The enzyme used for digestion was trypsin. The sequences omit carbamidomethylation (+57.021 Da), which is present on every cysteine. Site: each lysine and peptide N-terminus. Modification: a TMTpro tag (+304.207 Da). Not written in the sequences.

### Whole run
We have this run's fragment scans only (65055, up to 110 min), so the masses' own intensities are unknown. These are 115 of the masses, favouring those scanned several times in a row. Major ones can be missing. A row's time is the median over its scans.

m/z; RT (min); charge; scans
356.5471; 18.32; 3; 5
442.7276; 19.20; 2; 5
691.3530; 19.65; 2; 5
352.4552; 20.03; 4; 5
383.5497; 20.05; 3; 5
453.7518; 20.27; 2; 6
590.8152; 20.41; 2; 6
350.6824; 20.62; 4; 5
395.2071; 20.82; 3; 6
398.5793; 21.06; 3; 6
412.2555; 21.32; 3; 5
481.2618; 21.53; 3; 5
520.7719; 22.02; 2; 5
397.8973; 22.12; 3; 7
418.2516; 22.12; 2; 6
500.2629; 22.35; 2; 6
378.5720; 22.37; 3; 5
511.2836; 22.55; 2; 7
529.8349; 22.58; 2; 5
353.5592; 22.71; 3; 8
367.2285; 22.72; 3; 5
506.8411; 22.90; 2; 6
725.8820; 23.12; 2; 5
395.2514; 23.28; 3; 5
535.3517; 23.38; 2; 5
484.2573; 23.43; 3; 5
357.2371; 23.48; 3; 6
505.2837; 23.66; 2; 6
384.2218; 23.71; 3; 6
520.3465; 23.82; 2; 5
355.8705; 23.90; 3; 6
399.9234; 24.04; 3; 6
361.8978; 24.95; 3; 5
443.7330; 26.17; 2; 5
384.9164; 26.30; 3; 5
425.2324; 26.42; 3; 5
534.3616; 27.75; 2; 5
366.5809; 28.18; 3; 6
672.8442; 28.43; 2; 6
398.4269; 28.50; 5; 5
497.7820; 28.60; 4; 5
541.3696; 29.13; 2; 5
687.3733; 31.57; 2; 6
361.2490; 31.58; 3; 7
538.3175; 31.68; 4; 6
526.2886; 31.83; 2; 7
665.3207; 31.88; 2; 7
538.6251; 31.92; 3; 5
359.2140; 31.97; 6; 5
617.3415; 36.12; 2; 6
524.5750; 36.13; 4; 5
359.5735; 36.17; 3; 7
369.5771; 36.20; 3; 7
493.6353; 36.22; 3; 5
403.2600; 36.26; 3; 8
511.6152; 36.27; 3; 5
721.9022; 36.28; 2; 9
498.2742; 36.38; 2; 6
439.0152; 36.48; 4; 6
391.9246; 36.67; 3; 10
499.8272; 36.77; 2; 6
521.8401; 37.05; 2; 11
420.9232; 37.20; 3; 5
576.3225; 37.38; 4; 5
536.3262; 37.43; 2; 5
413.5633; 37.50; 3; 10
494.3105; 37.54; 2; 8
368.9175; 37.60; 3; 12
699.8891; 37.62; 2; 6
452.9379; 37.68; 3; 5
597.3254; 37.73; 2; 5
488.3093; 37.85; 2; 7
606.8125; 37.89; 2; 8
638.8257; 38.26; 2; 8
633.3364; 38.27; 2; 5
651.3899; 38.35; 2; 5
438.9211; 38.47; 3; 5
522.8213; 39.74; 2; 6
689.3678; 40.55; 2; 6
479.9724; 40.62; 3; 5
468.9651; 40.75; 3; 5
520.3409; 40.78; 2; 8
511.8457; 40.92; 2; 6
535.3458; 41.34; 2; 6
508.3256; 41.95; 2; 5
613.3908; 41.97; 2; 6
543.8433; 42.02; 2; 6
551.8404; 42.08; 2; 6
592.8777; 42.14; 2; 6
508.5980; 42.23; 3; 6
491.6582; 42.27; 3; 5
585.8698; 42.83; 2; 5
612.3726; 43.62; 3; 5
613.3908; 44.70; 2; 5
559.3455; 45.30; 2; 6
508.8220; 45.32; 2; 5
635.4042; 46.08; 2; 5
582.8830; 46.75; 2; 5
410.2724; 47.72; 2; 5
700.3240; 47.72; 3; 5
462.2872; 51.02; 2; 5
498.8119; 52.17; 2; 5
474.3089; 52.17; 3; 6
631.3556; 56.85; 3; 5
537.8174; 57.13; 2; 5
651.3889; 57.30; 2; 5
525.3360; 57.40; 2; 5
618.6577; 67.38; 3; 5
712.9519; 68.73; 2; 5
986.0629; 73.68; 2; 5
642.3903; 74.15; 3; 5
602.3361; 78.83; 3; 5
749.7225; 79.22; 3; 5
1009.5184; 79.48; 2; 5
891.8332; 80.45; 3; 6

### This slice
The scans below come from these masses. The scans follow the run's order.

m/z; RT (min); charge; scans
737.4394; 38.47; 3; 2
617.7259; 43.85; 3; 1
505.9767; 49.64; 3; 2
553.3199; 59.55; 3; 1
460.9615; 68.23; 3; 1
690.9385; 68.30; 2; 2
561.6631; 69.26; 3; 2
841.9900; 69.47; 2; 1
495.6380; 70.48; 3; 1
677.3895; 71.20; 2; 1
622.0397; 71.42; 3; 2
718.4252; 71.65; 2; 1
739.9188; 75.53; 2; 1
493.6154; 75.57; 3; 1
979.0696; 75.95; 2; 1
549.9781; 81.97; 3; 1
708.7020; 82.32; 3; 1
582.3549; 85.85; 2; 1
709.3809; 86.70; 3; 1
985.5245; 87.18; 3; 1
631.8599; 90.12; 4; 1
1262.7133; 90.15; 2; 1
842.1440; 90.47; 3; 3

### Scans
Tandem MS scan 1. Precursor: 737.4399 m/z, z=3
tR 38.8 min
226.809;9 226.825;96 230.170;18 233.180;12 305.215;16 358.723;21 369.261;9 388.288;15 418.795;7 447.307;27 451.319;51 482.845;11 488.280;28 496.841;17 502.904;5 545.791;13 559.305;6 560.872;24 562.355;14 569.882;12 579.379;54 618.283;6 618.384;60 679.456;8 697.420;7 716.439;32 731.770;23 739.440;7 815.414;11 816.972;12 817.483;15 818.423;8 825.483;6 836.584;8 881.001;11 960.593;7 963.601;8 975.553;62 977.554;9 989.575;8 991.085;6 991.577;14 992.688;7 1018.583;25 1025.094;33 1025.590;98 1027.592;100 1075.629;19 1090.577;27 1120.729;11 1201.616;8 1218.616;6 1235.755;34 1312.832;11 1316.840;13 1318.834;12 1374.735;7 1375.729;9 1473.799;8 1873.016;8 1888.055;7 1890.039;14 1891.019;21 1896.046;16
Identified fragments: whole tag = 305.215, y3(2+) = 358.723, b1(2+) = 369.261, b2(2+) = 418.795, b3(2+) = 447.307, y1 = 451.319, y6(2+) = 488.280, b4(2+) = 496.841, y7(2+) = 545.791, b5(2+) = 560.872, y2-NH3 = 562.355, y2 = 579.379, b6(2+) = 618.384, b8(2+) = 697.420, y3 = 716.439, p-NH3(3+) = 731.770, y4 = 817.483, b2 = 836.584, y6 = 975.553, y7 = 1090.577, b5 = 1120.729, y8-NH3 = 1201.616, b6 = 1235.755, y10 = 1374.735, y10 isotope = 1375.729, y11 = 1473.799
Proposed sequence: KVGVQN(+0.98)GTTHQK
Conf.: 0.99

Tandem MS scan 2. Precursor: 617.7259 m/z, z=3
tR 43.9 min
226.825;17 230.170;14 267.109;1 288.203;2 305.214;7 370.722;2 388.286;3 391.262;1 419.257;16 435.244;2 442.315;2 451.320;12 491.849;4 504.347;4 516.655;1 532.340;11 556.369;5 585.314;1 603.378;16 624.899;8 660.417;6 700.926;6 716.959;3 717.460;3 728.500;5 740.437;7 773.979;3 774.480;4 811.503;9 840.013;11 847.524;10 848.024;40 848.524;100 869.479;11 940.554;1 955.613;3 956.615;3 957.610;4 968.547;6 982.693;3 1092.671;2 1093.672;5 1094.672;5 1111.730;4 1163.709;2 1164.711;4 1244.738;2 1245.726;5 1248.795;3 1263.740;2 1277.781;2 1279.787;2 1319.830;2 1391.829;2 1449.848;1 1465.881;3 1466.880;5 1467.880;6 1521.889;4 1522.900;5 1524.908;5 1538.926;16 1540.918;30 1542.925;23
Identified fragments: whole tag = 305.214, b4(2+) = 370.722, a1 = 391.262, b1 = 419.257, b5(2+) = 435.244, y2(2+) = 442.315, y1 = 451.320, y3(2+) = 491.849, a2 = 504.347, b2 = 532.340, y4(2+) = 556.369, b3 = 603.378, y5(2+) = 624.899, y6(2+) = 660.417, b7(2+) = 700.926, y7(2+) = 716.959, y7(2+) isotope = 717.460, b4 = 740.437, b5 = 869.479, a6 = 940.554, b6 = 968.547, y3 = 982.693, y4 = 1111.730, y5 = 1248.795, y6 = 1319.830
Proposed sequence: NIAHQ(+0.98)VKK
Conf.: 0.99

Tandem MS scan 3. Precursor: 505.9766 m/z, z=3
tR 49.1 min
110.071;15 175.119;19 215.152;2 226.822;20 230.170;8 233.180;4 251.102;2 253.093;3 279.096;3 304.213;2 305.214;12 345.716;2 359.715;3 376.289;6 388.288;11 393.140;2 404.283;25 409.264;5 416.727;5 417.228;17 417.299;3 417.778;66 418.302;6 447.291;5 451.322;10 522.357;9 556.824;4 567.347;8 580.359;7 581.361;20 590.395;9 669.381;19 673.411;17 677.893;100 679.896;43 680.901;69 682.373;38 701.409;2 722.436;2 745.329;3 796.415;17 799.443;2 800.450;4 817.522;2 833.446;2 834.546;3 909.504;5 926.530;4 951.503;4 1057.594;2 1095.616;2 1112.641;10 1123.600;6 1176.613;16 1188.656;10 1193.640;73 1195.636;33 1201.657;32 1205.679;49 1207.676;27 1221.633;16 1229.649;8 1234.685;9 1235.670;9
Identified fragments: y1 = 175.119, y2(2+) = 304.213, whole tag = 305.214, a1 = 376.289, internal-YDN = 393.140, b1 = 404.283, y4-NH3(2+) = 409.264, y4(2+) = 417.778, y6(2+) = 556.824, b2 = 567.347, y2-NH3 = 590.395, b3 = 682.373, b4 = 796.415, y4-NH3 = 817.522, y4 = 834.546, b5 = 909.504, y6-NH3 = 1095.616, y6 = 1112.641
Proposed sequence: VYDNLKR
Conf.: 0.99

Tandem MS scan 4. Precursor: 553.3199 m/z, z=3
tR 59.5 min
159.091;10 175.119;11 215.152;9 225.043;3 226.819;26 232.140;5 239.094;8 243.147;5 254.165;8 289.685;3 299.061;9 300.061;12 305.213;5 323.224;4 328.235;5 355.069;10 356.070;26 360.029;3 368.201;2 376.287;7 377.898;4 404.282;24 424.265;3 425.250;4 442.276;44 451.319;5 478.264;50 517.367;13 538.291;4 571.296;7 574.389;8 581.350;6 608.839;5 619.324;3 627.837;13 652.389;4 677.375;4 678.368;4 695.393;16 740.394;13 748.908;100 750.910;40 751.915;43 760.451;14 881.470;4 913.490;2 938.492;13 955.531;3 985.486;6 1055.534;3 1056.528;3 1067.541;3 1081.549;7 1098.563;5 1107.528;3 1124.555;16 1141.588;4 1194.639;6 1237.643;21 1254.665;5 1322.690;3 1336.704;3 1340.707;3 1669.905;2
Identified fragments: imm(W) = 159.091, y1 = 175.119, y2 = 232.140, whole tag = 305.213, internal-NRP = 368.201, a1 = 376.287, b1 = 404.282, y4-H2O = 424.265, y4-NH3 = 425.250, y4 = 442.276, y8(2+) = 478.264, b2 = 517.367, y10(2+) = 571.296, b3 = 574.389, y5-NH3 = 581.350, b8(2+) = 608.839, y11-NH3(2+) = 619.324, y11(2+) = 627.837, y6-NH3 = 695.393, b5 = 760.451, y7-NH3 = 881.470, y8-NH3 = 938.492, y9-NH3 = 1067.541, y10-NH3 = 1124.555, y10 = 1141.588, y11-NH3 = 1237.643, y11 = 1254.665
Proposed sequence: VIGEGWNRPIGR
Conf.: 0.99

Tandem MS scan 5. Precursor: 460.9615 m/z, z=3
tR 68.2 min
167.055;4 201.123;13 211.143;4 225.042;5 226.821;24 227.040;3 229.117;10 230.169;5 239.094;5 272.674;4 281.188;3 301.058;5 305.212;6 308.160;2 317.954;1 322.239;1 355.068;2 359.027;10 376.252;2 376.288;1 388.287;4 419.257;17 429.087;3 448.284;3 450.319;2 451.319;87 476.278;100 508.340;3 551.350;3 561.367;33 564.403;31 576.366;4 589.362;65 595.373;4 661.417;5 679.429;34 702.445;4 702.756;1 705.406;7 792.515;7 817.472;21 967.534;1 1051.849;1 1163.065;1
Identified fragments: internal-ID-CO = 201.123, internal-ID = 229.117, whole tag = 305.212, b1 = 419.257, a2 = 448.284, y1 = 451.319, b2 = 476.278, a3 = 561.367, y2 = 564.403, b3 = 589.362, y3-H2O = 661.417, y3 = 679.429, b4 = 702.445, y4 = 792.515, b5 = 817.472
Proposed sequence: NGIIDLK
Conf.: 0.98

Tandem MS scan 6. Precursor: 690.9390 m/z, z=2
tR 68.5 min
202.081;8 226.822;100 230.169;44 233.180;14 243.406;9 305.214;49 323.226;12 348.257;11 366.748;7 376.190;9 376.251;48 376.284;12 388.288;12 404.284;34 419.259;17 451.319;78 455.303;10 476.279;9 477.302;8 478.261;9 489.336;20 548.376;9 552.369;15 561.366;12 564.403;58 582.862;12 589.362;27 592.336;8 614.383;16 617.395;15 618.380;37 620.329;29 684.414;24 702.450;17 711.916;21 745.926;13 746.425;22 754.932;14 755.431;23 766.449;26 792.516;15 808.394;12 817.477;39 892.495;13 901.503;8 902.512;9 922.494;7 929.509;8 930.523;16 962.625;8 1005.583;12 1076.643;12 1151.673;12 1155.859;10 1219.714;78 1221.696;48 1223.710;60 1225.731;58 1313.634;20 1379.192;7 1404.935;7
Same neutral mass as scan 5, at another charge and at about the same time. Recurring here: that scan's b1, b2, b3, b4, b5, y1, y2 and y4.
Identified fragments: whole tag = 305.214, b1 = 419.259, y1 = 451.319, b2 = 476.279, a3 = 561.366, y2 = 564.403, b3 = 589.362, b4 = 702.450, y4 = 792.516, b5 = 817.477, y6 = 962.625
Proposed sequence: NGIIDLK
Conf.: 0.95

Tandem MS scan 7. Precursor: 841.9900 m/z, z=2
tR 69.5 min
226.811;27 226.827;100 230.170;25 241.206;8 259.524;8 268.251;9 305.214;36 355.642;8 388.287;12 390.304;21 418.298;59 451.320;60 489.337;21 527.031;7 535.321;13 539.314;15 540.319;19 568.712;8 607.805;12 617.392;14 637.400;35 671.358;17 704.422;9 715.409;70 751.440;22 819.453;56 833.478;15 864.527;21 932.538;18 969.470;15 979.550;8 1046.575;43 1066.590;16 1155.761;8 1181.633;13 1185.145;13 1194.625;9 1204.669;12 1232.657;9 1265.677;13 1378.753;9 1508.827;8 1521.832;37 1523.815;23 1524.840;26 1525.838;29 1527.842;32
Identified fragments: whole tag = 305.214, a1 = 390.304, b1 = 418.298, y1 = 451.320, b2 = 489.337, b3 = 617.392, y2 = 637.400, b4 = 704.422, y3 = 751.440, b5 = 819.453, p-NH3(2+) = 833.478, y4 = 864.527, b6 = 932.538, y5 = 979.550, b7 = 1046.575, y6 = 1066.590, y7 = 1194.625, a8 = 1204.669, b8 = 1232.657, y8 = 1265.677
Proposed sequence: LAQSDLNWK
Conf.: 0.99

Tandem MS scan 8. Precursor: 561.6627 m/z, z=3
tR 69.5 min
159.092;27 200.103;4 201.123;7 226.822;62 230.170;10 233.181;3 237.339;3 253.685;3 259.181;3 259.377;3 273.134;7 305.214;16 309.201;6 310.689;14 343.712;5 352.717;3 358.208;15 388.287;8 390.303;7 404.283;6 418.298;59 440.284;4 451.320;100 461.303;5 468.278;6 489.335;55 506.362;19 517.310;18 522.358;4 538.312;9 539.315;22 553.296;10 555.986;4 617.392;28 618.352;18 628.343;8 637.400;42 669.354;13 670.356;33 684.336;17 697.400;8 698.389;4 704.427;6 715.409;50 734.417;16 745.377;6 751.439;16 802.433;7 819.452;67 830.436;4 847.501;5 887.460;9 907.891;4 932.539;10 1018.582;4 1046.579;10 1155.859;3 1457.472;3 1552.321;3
Same neutral mass as scan 7, at another charge and at about the same time. Shared peaks include scan 7's b3, b4, b5, b6, b7, y1, y2 and y3.
Identified fragments: imm(W) = 159.092, internal-AQ = 200.103, whole tag = 305.214, y2-NH3(2+) = 310.689, a1 = 390.303, b1 = 418.298, y1 = 451.320, b2 = 489.335, p-NH3(3+) = 555.986, b3 = 617.392, y2 = 637.400, b4 = 704.427, y3-NH3 = 734.417, y3 = 751.439, b5-NH3 = 802.433, b5 = 819.452, y4-NH3 = 847.501, b6 = 932.539, a7 = 1018.582, b7 = 1046.579
Proposed sequence: LAQSDLNWK
Conf.: 0.99

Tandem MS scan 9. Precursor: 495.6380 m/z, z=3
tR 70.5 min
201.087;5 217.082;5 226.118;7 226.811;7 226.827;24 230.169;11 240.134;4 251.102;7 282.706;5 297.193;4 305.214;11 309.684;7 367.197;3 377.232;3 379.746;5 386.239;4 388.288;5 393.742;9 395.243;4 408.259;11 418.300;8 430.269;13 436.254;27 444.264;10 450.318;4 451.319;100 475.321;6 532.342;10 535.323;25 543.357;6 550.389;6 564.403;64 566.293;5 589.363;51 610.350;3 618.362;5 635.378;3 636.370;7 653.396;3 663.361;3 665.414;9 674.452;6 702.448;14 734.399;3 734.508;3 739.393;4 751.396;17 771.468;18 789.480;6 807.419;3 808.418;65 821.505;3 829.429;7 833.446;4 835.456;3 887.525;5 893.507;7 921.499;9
Identified fragments: y2(2+) = 282.706, whole tag = 305.214, a1 = 408.259, b1 = 436.254, y1 = 451.319, y2 = 564.403, b3-H2O = 618.362, b3 = 636.370, y4 = 734.508, b4 = 751.396, b5 = 808.418, a6 = 893.507, b6 = 921.499
Proposed sequence: MISDGILK
Conf.: 0.98

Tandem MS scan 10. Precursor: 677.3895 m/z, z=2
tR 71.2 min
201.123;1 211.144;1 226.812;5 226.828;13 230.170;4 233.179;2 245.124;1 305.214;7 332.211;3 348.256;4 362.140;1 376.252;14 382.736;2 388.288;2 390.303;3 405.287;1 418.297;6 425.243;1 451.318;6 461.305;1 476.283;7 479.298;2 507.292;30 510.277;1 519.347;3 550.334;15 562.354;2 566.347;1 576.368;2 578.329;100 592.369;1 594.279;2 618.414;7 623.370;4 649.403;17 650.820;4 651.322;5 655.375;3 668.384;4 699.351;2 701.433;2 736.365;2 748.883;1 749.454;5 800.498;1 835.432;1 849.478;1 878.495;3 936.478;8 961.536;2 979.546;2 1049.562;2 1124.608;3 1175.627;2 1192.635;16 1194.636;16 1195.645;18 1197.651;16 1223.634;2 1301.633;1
Identified fragments: y2-NH3 = 245.124, whole tag = 305.214, a1 = 390.303, b1 = 418.297, y4 = 476.283, b2 = 519.347, b3 = 618.414, p-H2O(2+) = 668.384, y6 = 736.365, b4 = 749.454, y7 = 835.432, b5 = 878.495, y8 = 936.478, b6-H2O = 961.536, b6 = 979.546
Proposed sequence: ITVMETLSR
Conf.: 0.90

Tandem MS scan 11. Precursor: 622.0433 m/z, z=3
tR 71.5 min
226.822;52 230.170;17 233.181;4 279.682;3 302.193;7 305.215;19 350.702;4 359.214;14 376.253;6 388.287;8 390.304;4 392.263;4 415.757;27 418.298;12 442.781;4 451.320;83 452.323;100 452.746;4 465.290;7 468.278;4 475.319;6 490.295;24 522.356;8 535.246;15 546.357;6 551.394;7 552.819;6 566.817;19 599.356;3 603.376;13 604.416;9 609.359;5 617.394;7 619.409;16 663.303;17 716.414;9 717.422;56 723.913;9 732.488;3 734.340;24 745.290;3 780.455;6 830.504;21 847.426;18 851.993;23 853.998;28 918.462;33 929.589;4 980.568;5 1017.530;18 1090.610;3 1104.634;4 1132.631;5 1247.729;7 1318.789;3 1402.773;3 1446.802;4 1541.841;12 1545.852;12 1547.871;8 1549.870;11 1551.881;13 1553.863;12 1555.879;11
Identified fragments: whole tag = 305.215, a1 = 390.304, b1 = 418.298, y1 = 451.320, y2 = 522.356, b2 = 546.357, b3 = 617.394, y3 = 619.409, y11(2+) = 723.913, y4 = 732.488, y6 = 980.568, a8 = 1104.634, b8 = 1132.631, y9 = 1247.729
Proposed sequence: LQAPVAPELPAK with a sodium ion in place of a proton (+21.982 Da) (unlocalised)
Conf.: 0.90

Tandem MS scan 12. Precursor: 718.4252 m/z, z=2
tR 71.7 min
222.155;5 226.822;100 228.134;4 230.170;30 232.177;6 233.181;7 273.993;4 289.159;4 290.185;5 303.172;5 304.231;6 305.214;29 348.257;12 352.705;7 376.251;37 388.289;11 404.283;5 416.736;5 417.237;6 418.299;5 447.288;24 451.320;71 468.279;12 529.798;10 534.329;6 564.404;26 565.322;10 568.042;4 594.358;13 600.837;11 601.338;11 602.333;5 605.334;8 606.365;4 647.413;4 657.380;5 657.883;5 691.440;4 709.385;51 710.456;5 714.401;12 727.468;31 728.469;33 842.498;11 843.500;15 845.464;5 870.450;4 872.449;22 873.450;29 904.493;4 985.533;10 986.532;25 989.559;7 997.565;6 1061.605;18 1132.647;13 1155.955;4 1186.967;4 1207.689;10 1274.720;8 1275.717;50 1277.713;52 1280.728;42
Identified fragments: whole tag = 305.214, a1 = 348.257, b1 = 376.251, b2 = 447.288, y1 = 451.320, y2 = 564.404, b3 = 594.358, b4 = 709.385, y3 = 727.468, y4 = 842.498, b5 = 872.449, b6 = 985.533, y5 = 989.559
Proposed sequence: AAFDYLK
Conf.: 0.99

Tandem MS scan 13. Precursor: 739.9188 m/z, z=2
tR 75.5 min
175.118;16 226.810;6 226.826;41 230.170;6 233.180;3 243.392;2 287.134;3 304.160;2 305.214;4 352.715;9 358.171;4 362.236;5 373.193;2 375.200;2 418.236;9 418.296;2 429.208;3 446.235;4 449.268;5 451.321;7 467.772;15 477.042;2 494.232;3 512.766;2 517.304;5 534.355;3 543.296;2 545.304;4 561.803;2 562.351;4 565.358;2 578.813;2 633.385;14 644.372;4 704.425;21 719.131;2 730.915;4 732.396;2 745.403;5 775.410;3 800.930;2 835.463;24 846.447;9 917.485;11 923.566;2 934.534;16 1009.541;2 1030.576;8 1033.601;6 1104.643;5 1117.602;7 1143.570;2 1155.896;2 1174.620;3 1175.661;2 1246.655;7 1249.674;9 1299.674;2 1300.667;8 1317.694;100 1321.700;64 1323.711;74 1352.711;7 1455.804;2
Identified fragments: y1 = 175.118, y2-NH3 = 287.134, y2 = 304.160, whole tag = 305.214, y3-NH3 = 358.171, b1 = 362.236, internal-AAMV = 373.193, y3 = 375.200, y4-NH3 = 429.208, y4 = 446.235, b2 = 449.268, a3 = 534.355, y5 = 545.304, b3 = 562.351, b4 = 633.385, y6 = 644.372, b5 = 704.425, p-H2O(2+) = 730.915, y7 = 775.410, b6 = 835.463, y8 = 846.447, y9 = 917.485, b7 = 934.534, y10 = 1030.576, b8 = 1033.601, b9 = 1104.643, y11 = 1117.602, b10 = 1175.661
Proposed sequence: GSLAAMVVAAER
Conf.: 0.99

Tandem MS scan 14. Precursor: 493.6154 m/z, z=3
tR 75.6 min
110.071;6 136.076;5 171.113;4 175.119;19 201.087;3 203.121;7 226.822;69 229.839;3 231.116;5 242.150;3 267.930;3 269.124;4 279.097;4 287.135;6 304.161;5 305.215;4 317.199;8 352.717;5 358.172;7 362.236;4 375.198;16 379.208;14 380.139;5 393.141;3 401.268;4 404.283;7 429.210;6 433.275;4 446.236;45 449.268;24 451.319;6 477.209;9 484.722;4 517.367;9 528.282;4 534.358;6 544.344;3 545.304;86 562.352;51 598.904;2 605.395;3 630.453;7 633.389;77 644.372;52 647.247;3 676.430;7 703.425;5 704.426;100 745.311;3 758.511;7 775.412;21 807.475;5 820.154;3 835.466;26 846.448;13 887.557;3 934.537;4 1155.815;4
Same neutral mass as scan 13, in a different charge state and at about the same time. Shared peaks include that scan's y1, y2, y3, y4, y5, y6, y7 and y8.
Identified fragments: internal-VA = 171.113, y1 = 175.119, internal-AE = 201.087, internal-MV-CO = 203.121, internal-MV = 231.116, internal-VAA = 242.150, y2-NH3 = 287.135, y2 = 304.161, whole tag = 305.215, y3-NH3 = 358.172, b1 = 362.236, y3 = 375.198, y7-H2O(2+) = 379.208, y4-NH3 = 429.210, y4 = 446.236, b2 = 449.268, y5-NH3 = 528.282, a3 = 534.358, b3-H2O = 544.344, y5 = 545.304, b3 = 562.352, a4 = 605.395, b4 = 633.389, y6 = 644.372, a5 = 676.430, b5 = 704.426, y7 = 775.412, a6 = 807.475, b6 = 835.466, y8 = 846.448, b7 = 934.537
Proposed sequence: GSLAAMVVAAER
Conf.: 0.99

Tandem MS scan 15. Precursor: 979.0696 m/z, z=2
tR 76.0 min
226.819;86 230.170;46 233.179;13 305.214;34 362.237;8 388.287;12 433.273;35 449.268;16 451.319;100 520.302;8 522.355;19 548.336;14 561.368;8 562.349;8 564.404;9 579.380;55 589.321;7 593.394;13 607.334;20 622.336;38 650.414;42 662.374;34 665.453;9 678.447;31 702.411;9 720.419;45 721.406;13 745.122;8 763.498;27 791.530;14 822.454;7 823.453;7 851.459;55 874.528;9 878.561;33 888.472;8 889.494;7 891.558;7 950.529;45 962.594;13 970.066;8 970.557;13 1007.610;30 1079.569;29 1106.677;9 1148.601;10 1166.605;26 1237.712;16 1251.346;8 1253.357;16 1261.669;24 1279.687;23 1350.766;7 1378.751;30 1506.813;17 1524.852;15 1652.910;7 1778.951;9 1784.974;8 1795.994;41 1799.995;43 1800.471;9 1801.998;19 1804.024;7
Identified fragments: whole tag = 305.214, b1 = 433.273, y1 = 451.319, b2 = 520.302, y2-H2O = 561.368, y2-NH3 = 562.349, y2 = 579.380, b3-H2O = 589.321, b3 = 607.334, y3 = 678.447, b4-H2O = 702.411, b4 = 720.419, y4 = 791.530, b5 = 851.459, y5 = 878.561, b6 = 950.529, p-H2O(2+) = 970.066, p-NH3(2+) = 970.557, y6 = 1007.610, b7 = 1079.569, y7 = 1106.677, b8-H2O = 1148.601, b8 = 1166.605, y8 = 1237.712, b9-H2O = 1261.669, b9 = 1279.687, a10 = 1350.766, b10 = 1378.751, b11 = 1506.813, y11 = 1524.852
Proposed sequence: QSSLMVESLVQK
Conf.: 0.99

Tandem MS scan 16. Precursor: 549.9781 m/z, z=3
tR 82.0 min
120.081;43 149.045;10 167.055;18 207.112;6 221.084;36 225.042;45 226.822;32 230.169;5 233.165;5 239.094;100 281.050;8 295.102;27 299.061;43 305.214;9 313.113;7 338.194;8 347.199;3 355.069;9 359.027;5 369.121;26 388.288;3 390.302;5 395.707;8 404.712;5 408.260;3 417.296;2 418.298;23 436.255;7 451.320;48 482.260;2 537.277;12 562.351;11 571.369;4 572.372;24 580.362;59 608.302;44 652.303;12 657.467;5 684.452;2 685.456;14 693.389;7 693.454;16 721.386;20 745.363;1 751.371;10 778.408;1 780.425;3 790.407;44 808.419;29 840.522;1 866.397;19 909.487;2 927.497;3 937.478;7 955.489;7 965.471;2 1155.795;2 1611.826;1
Identified fragments: imm(F) = 120.081, whole tag = 305.214, a1 = 408.260, b1 = 436.255, y1 = 451.320, y2-H2O = 562.351, y2 = 580.362, b3 = 608.302, a4 = 693.389, b4 = 721.386, a5 = 780.425, b5-H2O = 790.407, b5 = 808.419, y4 = 840.522, a6 = 927.497, b6-H2O = 937.478, b6 = 955.489
Proposed sequence: MDGISFLEK
Conf.: 0.99

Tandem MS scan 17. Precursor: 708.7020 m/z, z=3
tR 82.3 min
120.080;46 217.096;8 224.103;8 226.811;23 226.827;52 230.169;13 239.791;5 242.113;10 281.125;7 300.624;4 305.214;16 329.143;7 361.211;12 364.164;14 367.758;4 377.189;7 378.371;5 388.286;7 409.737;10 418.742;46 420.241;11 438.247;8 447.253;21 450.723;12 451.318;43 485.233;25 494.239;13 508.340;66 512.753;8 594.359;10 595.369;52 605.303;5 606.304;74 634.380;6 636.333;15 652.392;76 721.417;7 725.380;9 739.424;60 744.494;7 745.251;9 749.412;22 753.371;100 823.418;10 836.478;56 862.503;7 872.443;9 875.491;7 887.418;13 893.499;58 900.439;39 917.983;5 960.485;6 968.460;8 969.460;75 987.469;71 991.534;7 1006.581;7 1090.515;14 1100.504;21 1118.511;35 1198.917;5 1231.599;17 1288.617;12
Identified fragments: imm(F) = 120.080, internal-GPS-H2O = 224.103, internal-GPS = 242.113, whole tag = 305.214, internal-PSGS = 329.143, y5-H2O(2+) = 361.211, y6-H2O(2+) = 409.737, y6(2+) = 418.742, b1 = 420.241, y7-H2O(2+) = 438.247, y7(2+) = 447.253, y1 = 451.318, y2 = 508.340, y3 = 595.369, b3 = 606.304, y4-H2O = 634.380, y4 = 652.392, y5-H2O = 721.417, a4 = 725.380, y5 = 739.424, b4 = 753.371, y6 = 836.478, a5 = 872.443, y7-H2O = 875.491, y7 = 893.499, b5 = 900.439, b6-H2O = 969.460, b6 = 987.469, y8 = 1006.581, a7 = 1090.515, b7-H2O = 1100.504, b7 = 1118.511, b8 = 1231.599, b9 = 1288.617
Proposed sequence: DGEFFSMLGPSGSGK
Conf.: 0.99

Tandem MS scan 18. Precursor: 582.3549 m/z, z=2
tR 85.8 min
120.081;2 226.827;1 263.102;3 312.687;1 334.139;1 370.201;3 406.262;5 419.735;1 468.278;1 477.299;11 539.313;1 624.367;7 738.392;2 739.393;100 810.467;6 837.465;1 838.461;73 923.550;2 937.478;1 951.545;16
Identified fragments: none made
Proposed sequence: no reliable match

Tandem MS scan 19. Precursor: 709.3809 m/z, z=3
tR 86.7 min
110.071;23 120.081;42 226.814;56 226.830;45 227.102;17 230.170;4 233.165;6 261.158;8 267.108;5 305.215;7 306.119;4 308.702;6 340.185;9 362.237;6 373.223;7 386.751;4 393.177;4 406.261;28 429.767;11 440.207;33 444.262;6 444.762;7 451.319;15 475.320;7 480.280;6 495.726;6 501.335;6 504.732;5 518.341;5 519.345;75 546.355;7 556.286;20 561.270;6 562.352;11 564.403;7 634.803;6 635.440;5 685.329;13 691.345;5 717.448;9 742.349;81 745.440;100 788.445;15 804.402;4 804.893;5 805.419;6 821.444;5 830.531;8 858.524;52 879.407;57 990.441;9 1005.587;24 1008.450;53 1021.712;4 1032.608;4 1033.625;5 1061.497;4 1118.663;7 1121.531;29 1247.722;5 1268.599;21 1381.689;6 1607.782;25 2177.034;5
Identified fragments: imm(H) = 110.071, imm(F) = 120.081, internal-PE = 227.102, internal-LF-CO = 233.165, internal-LF = 261.158, internal-EH = 267.108, whole tag = 305.215, internal-IPE = 340.185, b1 = 406.261, y7(2+) = 440.207, y8-H2O(2+) = 495.726, b2-H2O = 501.335, y8(2+) = 504.732, b2 = 519.345, y4 = 556.286, y9(2+) = 561.270, y10(2+) = 634.803, y5 = 685.329, y11(2+) = 691.345, a4 = 717.448, y6 = 742.349, b4 = 745.440, y13(2+) = 804.402, b12(2+) = 821.444, a5 = 830.531, b5 = 858.524, y7 = 879.407, y8-H2O = 990.441, b6 = 1005.587, y8 = 1008.450, b7 = 1118.663, y9 = 1121.531, b8 = 1247.722, y10 = 1268.599, y11 = 1381.689, y13 = 1607.782
Proposed sequence: TIPELFLEHGEAYFR
Conf.: 0.99
Probable co-eluting peptide: GISPEVAAVATDAVLTPYHAIK/4 at m/z 708.66, with y1 = 451.319, b2 = 475.320, b3 = 562.352, y2 = 564.403, y3 = 635.440, b5 = 788.445, y6 = 1032.608

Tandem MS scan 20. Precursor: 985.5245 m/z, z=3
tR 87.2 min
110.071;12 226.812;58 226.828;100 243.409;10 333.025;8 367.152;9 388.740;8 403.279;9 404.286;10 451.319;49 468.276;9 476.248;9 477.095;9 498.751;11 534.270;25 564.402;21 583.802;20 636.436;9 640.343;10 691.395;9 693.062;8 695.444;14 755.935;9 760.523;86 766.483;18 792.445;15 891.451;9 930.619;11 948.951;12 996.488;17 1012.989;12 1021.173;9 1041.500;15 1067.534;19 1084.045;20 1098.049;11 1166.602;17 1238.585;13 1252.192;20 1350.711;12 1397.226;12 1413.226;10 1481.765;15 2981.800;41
Identified fragments: imm(H) = 110.071, y1 = 451.319, b1 = 468.276, y2 = 564.402, y4 = 760.523, b13(2+) = 891.451, y6 = 930.619, b14(2+) = 948.951, b6 = 996.488, b15(2+) = 1012.989, b16(2+) = 1041.500, b7 = 1067.534, b17(2+) = 1098.049, b8 = 1166.602, b10 = 1350.711, b11 = 1481.765
Proposed sequence: YLDNADAVLAMYHDQGLPVLK
Conf.: 0.90

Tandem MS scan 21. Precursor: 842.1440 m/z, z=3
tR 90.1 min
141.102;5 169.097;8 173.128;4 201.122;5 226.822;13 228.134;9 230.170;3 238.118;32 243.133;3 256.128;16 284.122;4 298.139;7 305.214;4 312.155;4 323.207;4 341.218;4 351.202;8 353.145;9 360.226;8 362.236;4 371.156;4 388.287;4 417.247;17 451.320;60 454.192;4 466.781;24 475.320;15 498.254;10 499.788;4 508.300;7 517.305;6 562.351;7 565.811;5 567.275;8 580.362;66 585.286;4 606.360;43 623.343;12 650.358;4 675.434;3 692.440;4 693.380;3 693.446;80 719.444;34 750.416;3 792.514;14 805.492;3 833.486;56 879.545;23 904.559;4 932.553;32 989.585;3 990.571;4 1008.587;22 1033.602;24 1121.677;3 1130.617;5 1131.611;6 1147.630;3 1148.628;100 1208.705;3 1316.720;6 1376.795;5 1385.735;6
Identified fragments: internal-PA-CO = 141.102, internal-PA = 169.097, internal-VT-CO = 173.128, internal-VT = 201.122, internal-LN = 228.134, internal-PAS-H2O = 238.118, internal-IE = 243.133, internal-PAS = 256.128, internal-DPA = 284.122, whole tag = 305.214, b1 = 362.236, internal-DPAS = 371.156, y1 = 451.320, b2 = 475.320, internal-PASIE = 498.254, y2-H2O = 562.351, y2 = 580.362, internal-PASIES = 585.286, b3 = 606.360, y3-H2O = 675.434, y3 = 693.446, b4 = 719.444, y4 = 792.514, a5 = 805.492, b5 = 833.486, y5 = 879.545, a6 = 904.559, b6 = 932.553, y6-H2O = 990.571, y6 = 1008.587, b7 = 1033.602, y7 = 1121.677, b8-H2O = 1130.617, b8-NH3 = 1131.611, b8 = 1148.628, y8 = 1208.705, b10 = 1316.720, y10 = 1376.795, b11-H2O = 1385.735
Proposed sequence: GLMLNVTDPASIESVLEK
Conf.: 0.99

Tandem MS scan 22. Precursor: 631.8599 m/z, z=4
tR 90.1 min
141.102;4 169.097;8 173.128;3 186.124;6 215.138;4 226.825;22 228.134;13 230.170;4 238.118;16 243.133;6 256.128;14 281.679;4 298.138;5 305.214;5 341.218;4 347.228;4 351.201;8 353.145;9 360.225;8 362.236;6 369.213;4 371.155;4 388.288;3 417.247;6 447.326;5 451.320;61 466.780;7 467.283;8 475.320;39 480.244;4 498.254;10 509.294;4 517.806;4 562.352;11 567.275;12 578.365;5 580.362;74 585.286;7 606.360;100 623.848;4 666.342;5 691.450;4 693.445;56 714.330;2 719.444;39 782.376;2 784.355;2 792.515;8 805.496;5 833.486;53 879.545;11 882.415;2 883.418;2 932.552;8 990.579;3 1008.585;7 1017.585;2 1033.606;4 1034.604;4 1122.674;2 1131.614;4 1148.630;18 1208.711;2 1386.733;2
Same neutral mass as scan 21, at another charge and at about the same time. The peaks in common include scan 21's b8, y1, y2, y3, y4, y5, y6 and y8.
Identified fragments: internal-PA-CO = 141.102, internal-PA = 169.097, internal-IE-CO = 215.138, internal-LN = 228.134, internal-PAS-H2O = 238.118, internal-IE = 243.133, internal-PAS = 256.128, y2-H2O(2+) = 281.679, whole tag = 305.214, y3(2+) = 347.228, b1 = 362.236, internal-PASI = 369.213, internal-DPAS = 371.155, a2 = 447.326, y1 = 451.320, b2 = 475.320, internal-PASIE = 498.254, y2-H2O = 562.352, a3 = 578.365, y2 = 580.362, internal-PASIES = 585.286, b3 = 606.360, a4 = 691.450, y3 = 693.445, b4 = 719.444, y4 = 792.515, a5 = 805.496, b5 = 833.486, y5 = 879.545, b6 = 932.552, y6-H2O = 990.579, y6 = 1008.585, b7 = 1033.606, b7 isotope = 1034.604, b8 = 1148.630, y8 = 1208.711, b11-NH3 = 1386.733
Proposed sequence: GLMLNVTDPASIESVLEK
Conf.: 0.99

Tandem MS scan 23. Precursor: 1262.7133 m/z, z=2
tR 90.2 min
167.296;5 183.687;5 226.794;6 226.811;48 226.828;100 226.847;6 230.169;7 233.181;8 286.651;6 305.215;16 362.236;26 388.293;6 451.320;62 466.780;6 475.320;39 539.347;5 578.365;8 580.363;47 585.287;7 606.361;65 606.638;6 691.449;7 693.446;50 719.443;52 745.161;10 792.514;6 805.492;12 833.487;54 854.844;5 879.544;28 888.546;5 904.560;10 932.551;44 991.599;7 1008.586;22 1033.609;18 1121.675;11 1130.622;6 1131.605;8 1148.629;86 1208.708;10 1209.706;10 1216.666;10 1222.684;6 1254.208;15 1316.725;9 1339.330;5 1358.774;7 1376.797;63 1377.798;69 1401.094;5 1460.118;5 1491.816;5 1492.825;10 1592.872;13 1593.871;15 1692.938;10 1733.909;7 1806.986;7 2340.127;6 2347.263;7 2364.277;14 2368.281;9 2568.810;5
Same neutral mass as scan 22, at another charge and at about the same time. Shared peaks include that scan's b8, y1, y2, y3, y4, y5, y6 and y8.
Identified fragments: whole tag = 305.215, b1 = 362.236, y1 = 451.320, b2 = 475.320, a3 = 578.365, y2 = 580.363, internal-PASIES = 585.287, b3 = 606.361, a4 = 691.449, y3 = 693.446, b4 = 719.443, y4 = 792.514, a5 = 805.492, b5 = 833.487, y5 = 879.544, a6 = 904.560, b6 = 932.551, y6 = 1008.586, b7 = 1033.609, y7 = 1121.675, b8-H2O = 1130.622, b8-NH3 = 1131.605, b8 = 1148.629, y8 = 1208.708, y8 isotope = 1209.706, p-NH3(2+) = 1254.208, b10 = 1316.725, y10-H2O = 1358.774, y10 = 1376.797, y10 isotope = 1377.798, y11 = 1491.816, y12 = 1592.872, y12 isotope = 1593.871
Proposed sequence: GLMLNVTDPASIESVLEK
Conf.: 0.99

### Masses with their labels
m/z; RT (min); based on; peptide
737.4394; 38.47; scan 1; KVGVQN(+0.98)GTTHQK
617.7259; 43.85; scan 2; NIAHQ(+0.98)VKK
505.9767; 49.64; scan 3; VYDNLKR
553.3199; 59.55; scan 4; VIGEGWNRPIGR
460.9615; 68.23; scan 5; NGIIDLK
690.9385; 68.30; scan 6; NGIIDLK
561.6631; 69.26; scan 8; LAQSDLNWK
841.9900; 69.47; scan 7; LAQSDLNWK
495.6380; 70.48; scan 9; MISDGILK
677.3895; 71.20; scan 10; ITVMETLSR
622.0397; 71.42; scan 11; LQAPVAPELPAK, carrying a sodium ion in place of a proton (+21.982 Da) at an undetermined site
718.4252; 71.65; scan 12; AAFDYLK
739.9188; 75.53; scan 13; GSLAAMVVAAER
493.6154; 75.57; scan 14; GSLAAMVVAAER
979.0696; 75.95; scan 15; QSSLMVESLVQK
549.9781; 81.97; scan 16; MDGISFLEK
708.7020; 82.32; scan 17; DGEFFSMLGPSGSGK
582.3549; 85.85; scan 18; unlabelled
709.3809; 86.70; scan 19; TIPELFLEHGEAYFR
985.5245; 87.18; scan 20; YLDNADAVLAMYHDQGLPVLK
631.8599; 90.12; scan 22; GLMLNVTDPASIESVLEK
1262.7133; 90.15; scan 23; GLMLNVTDPASIESVLEK
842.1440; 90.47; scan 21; GLMLNVTDPASIESVLEK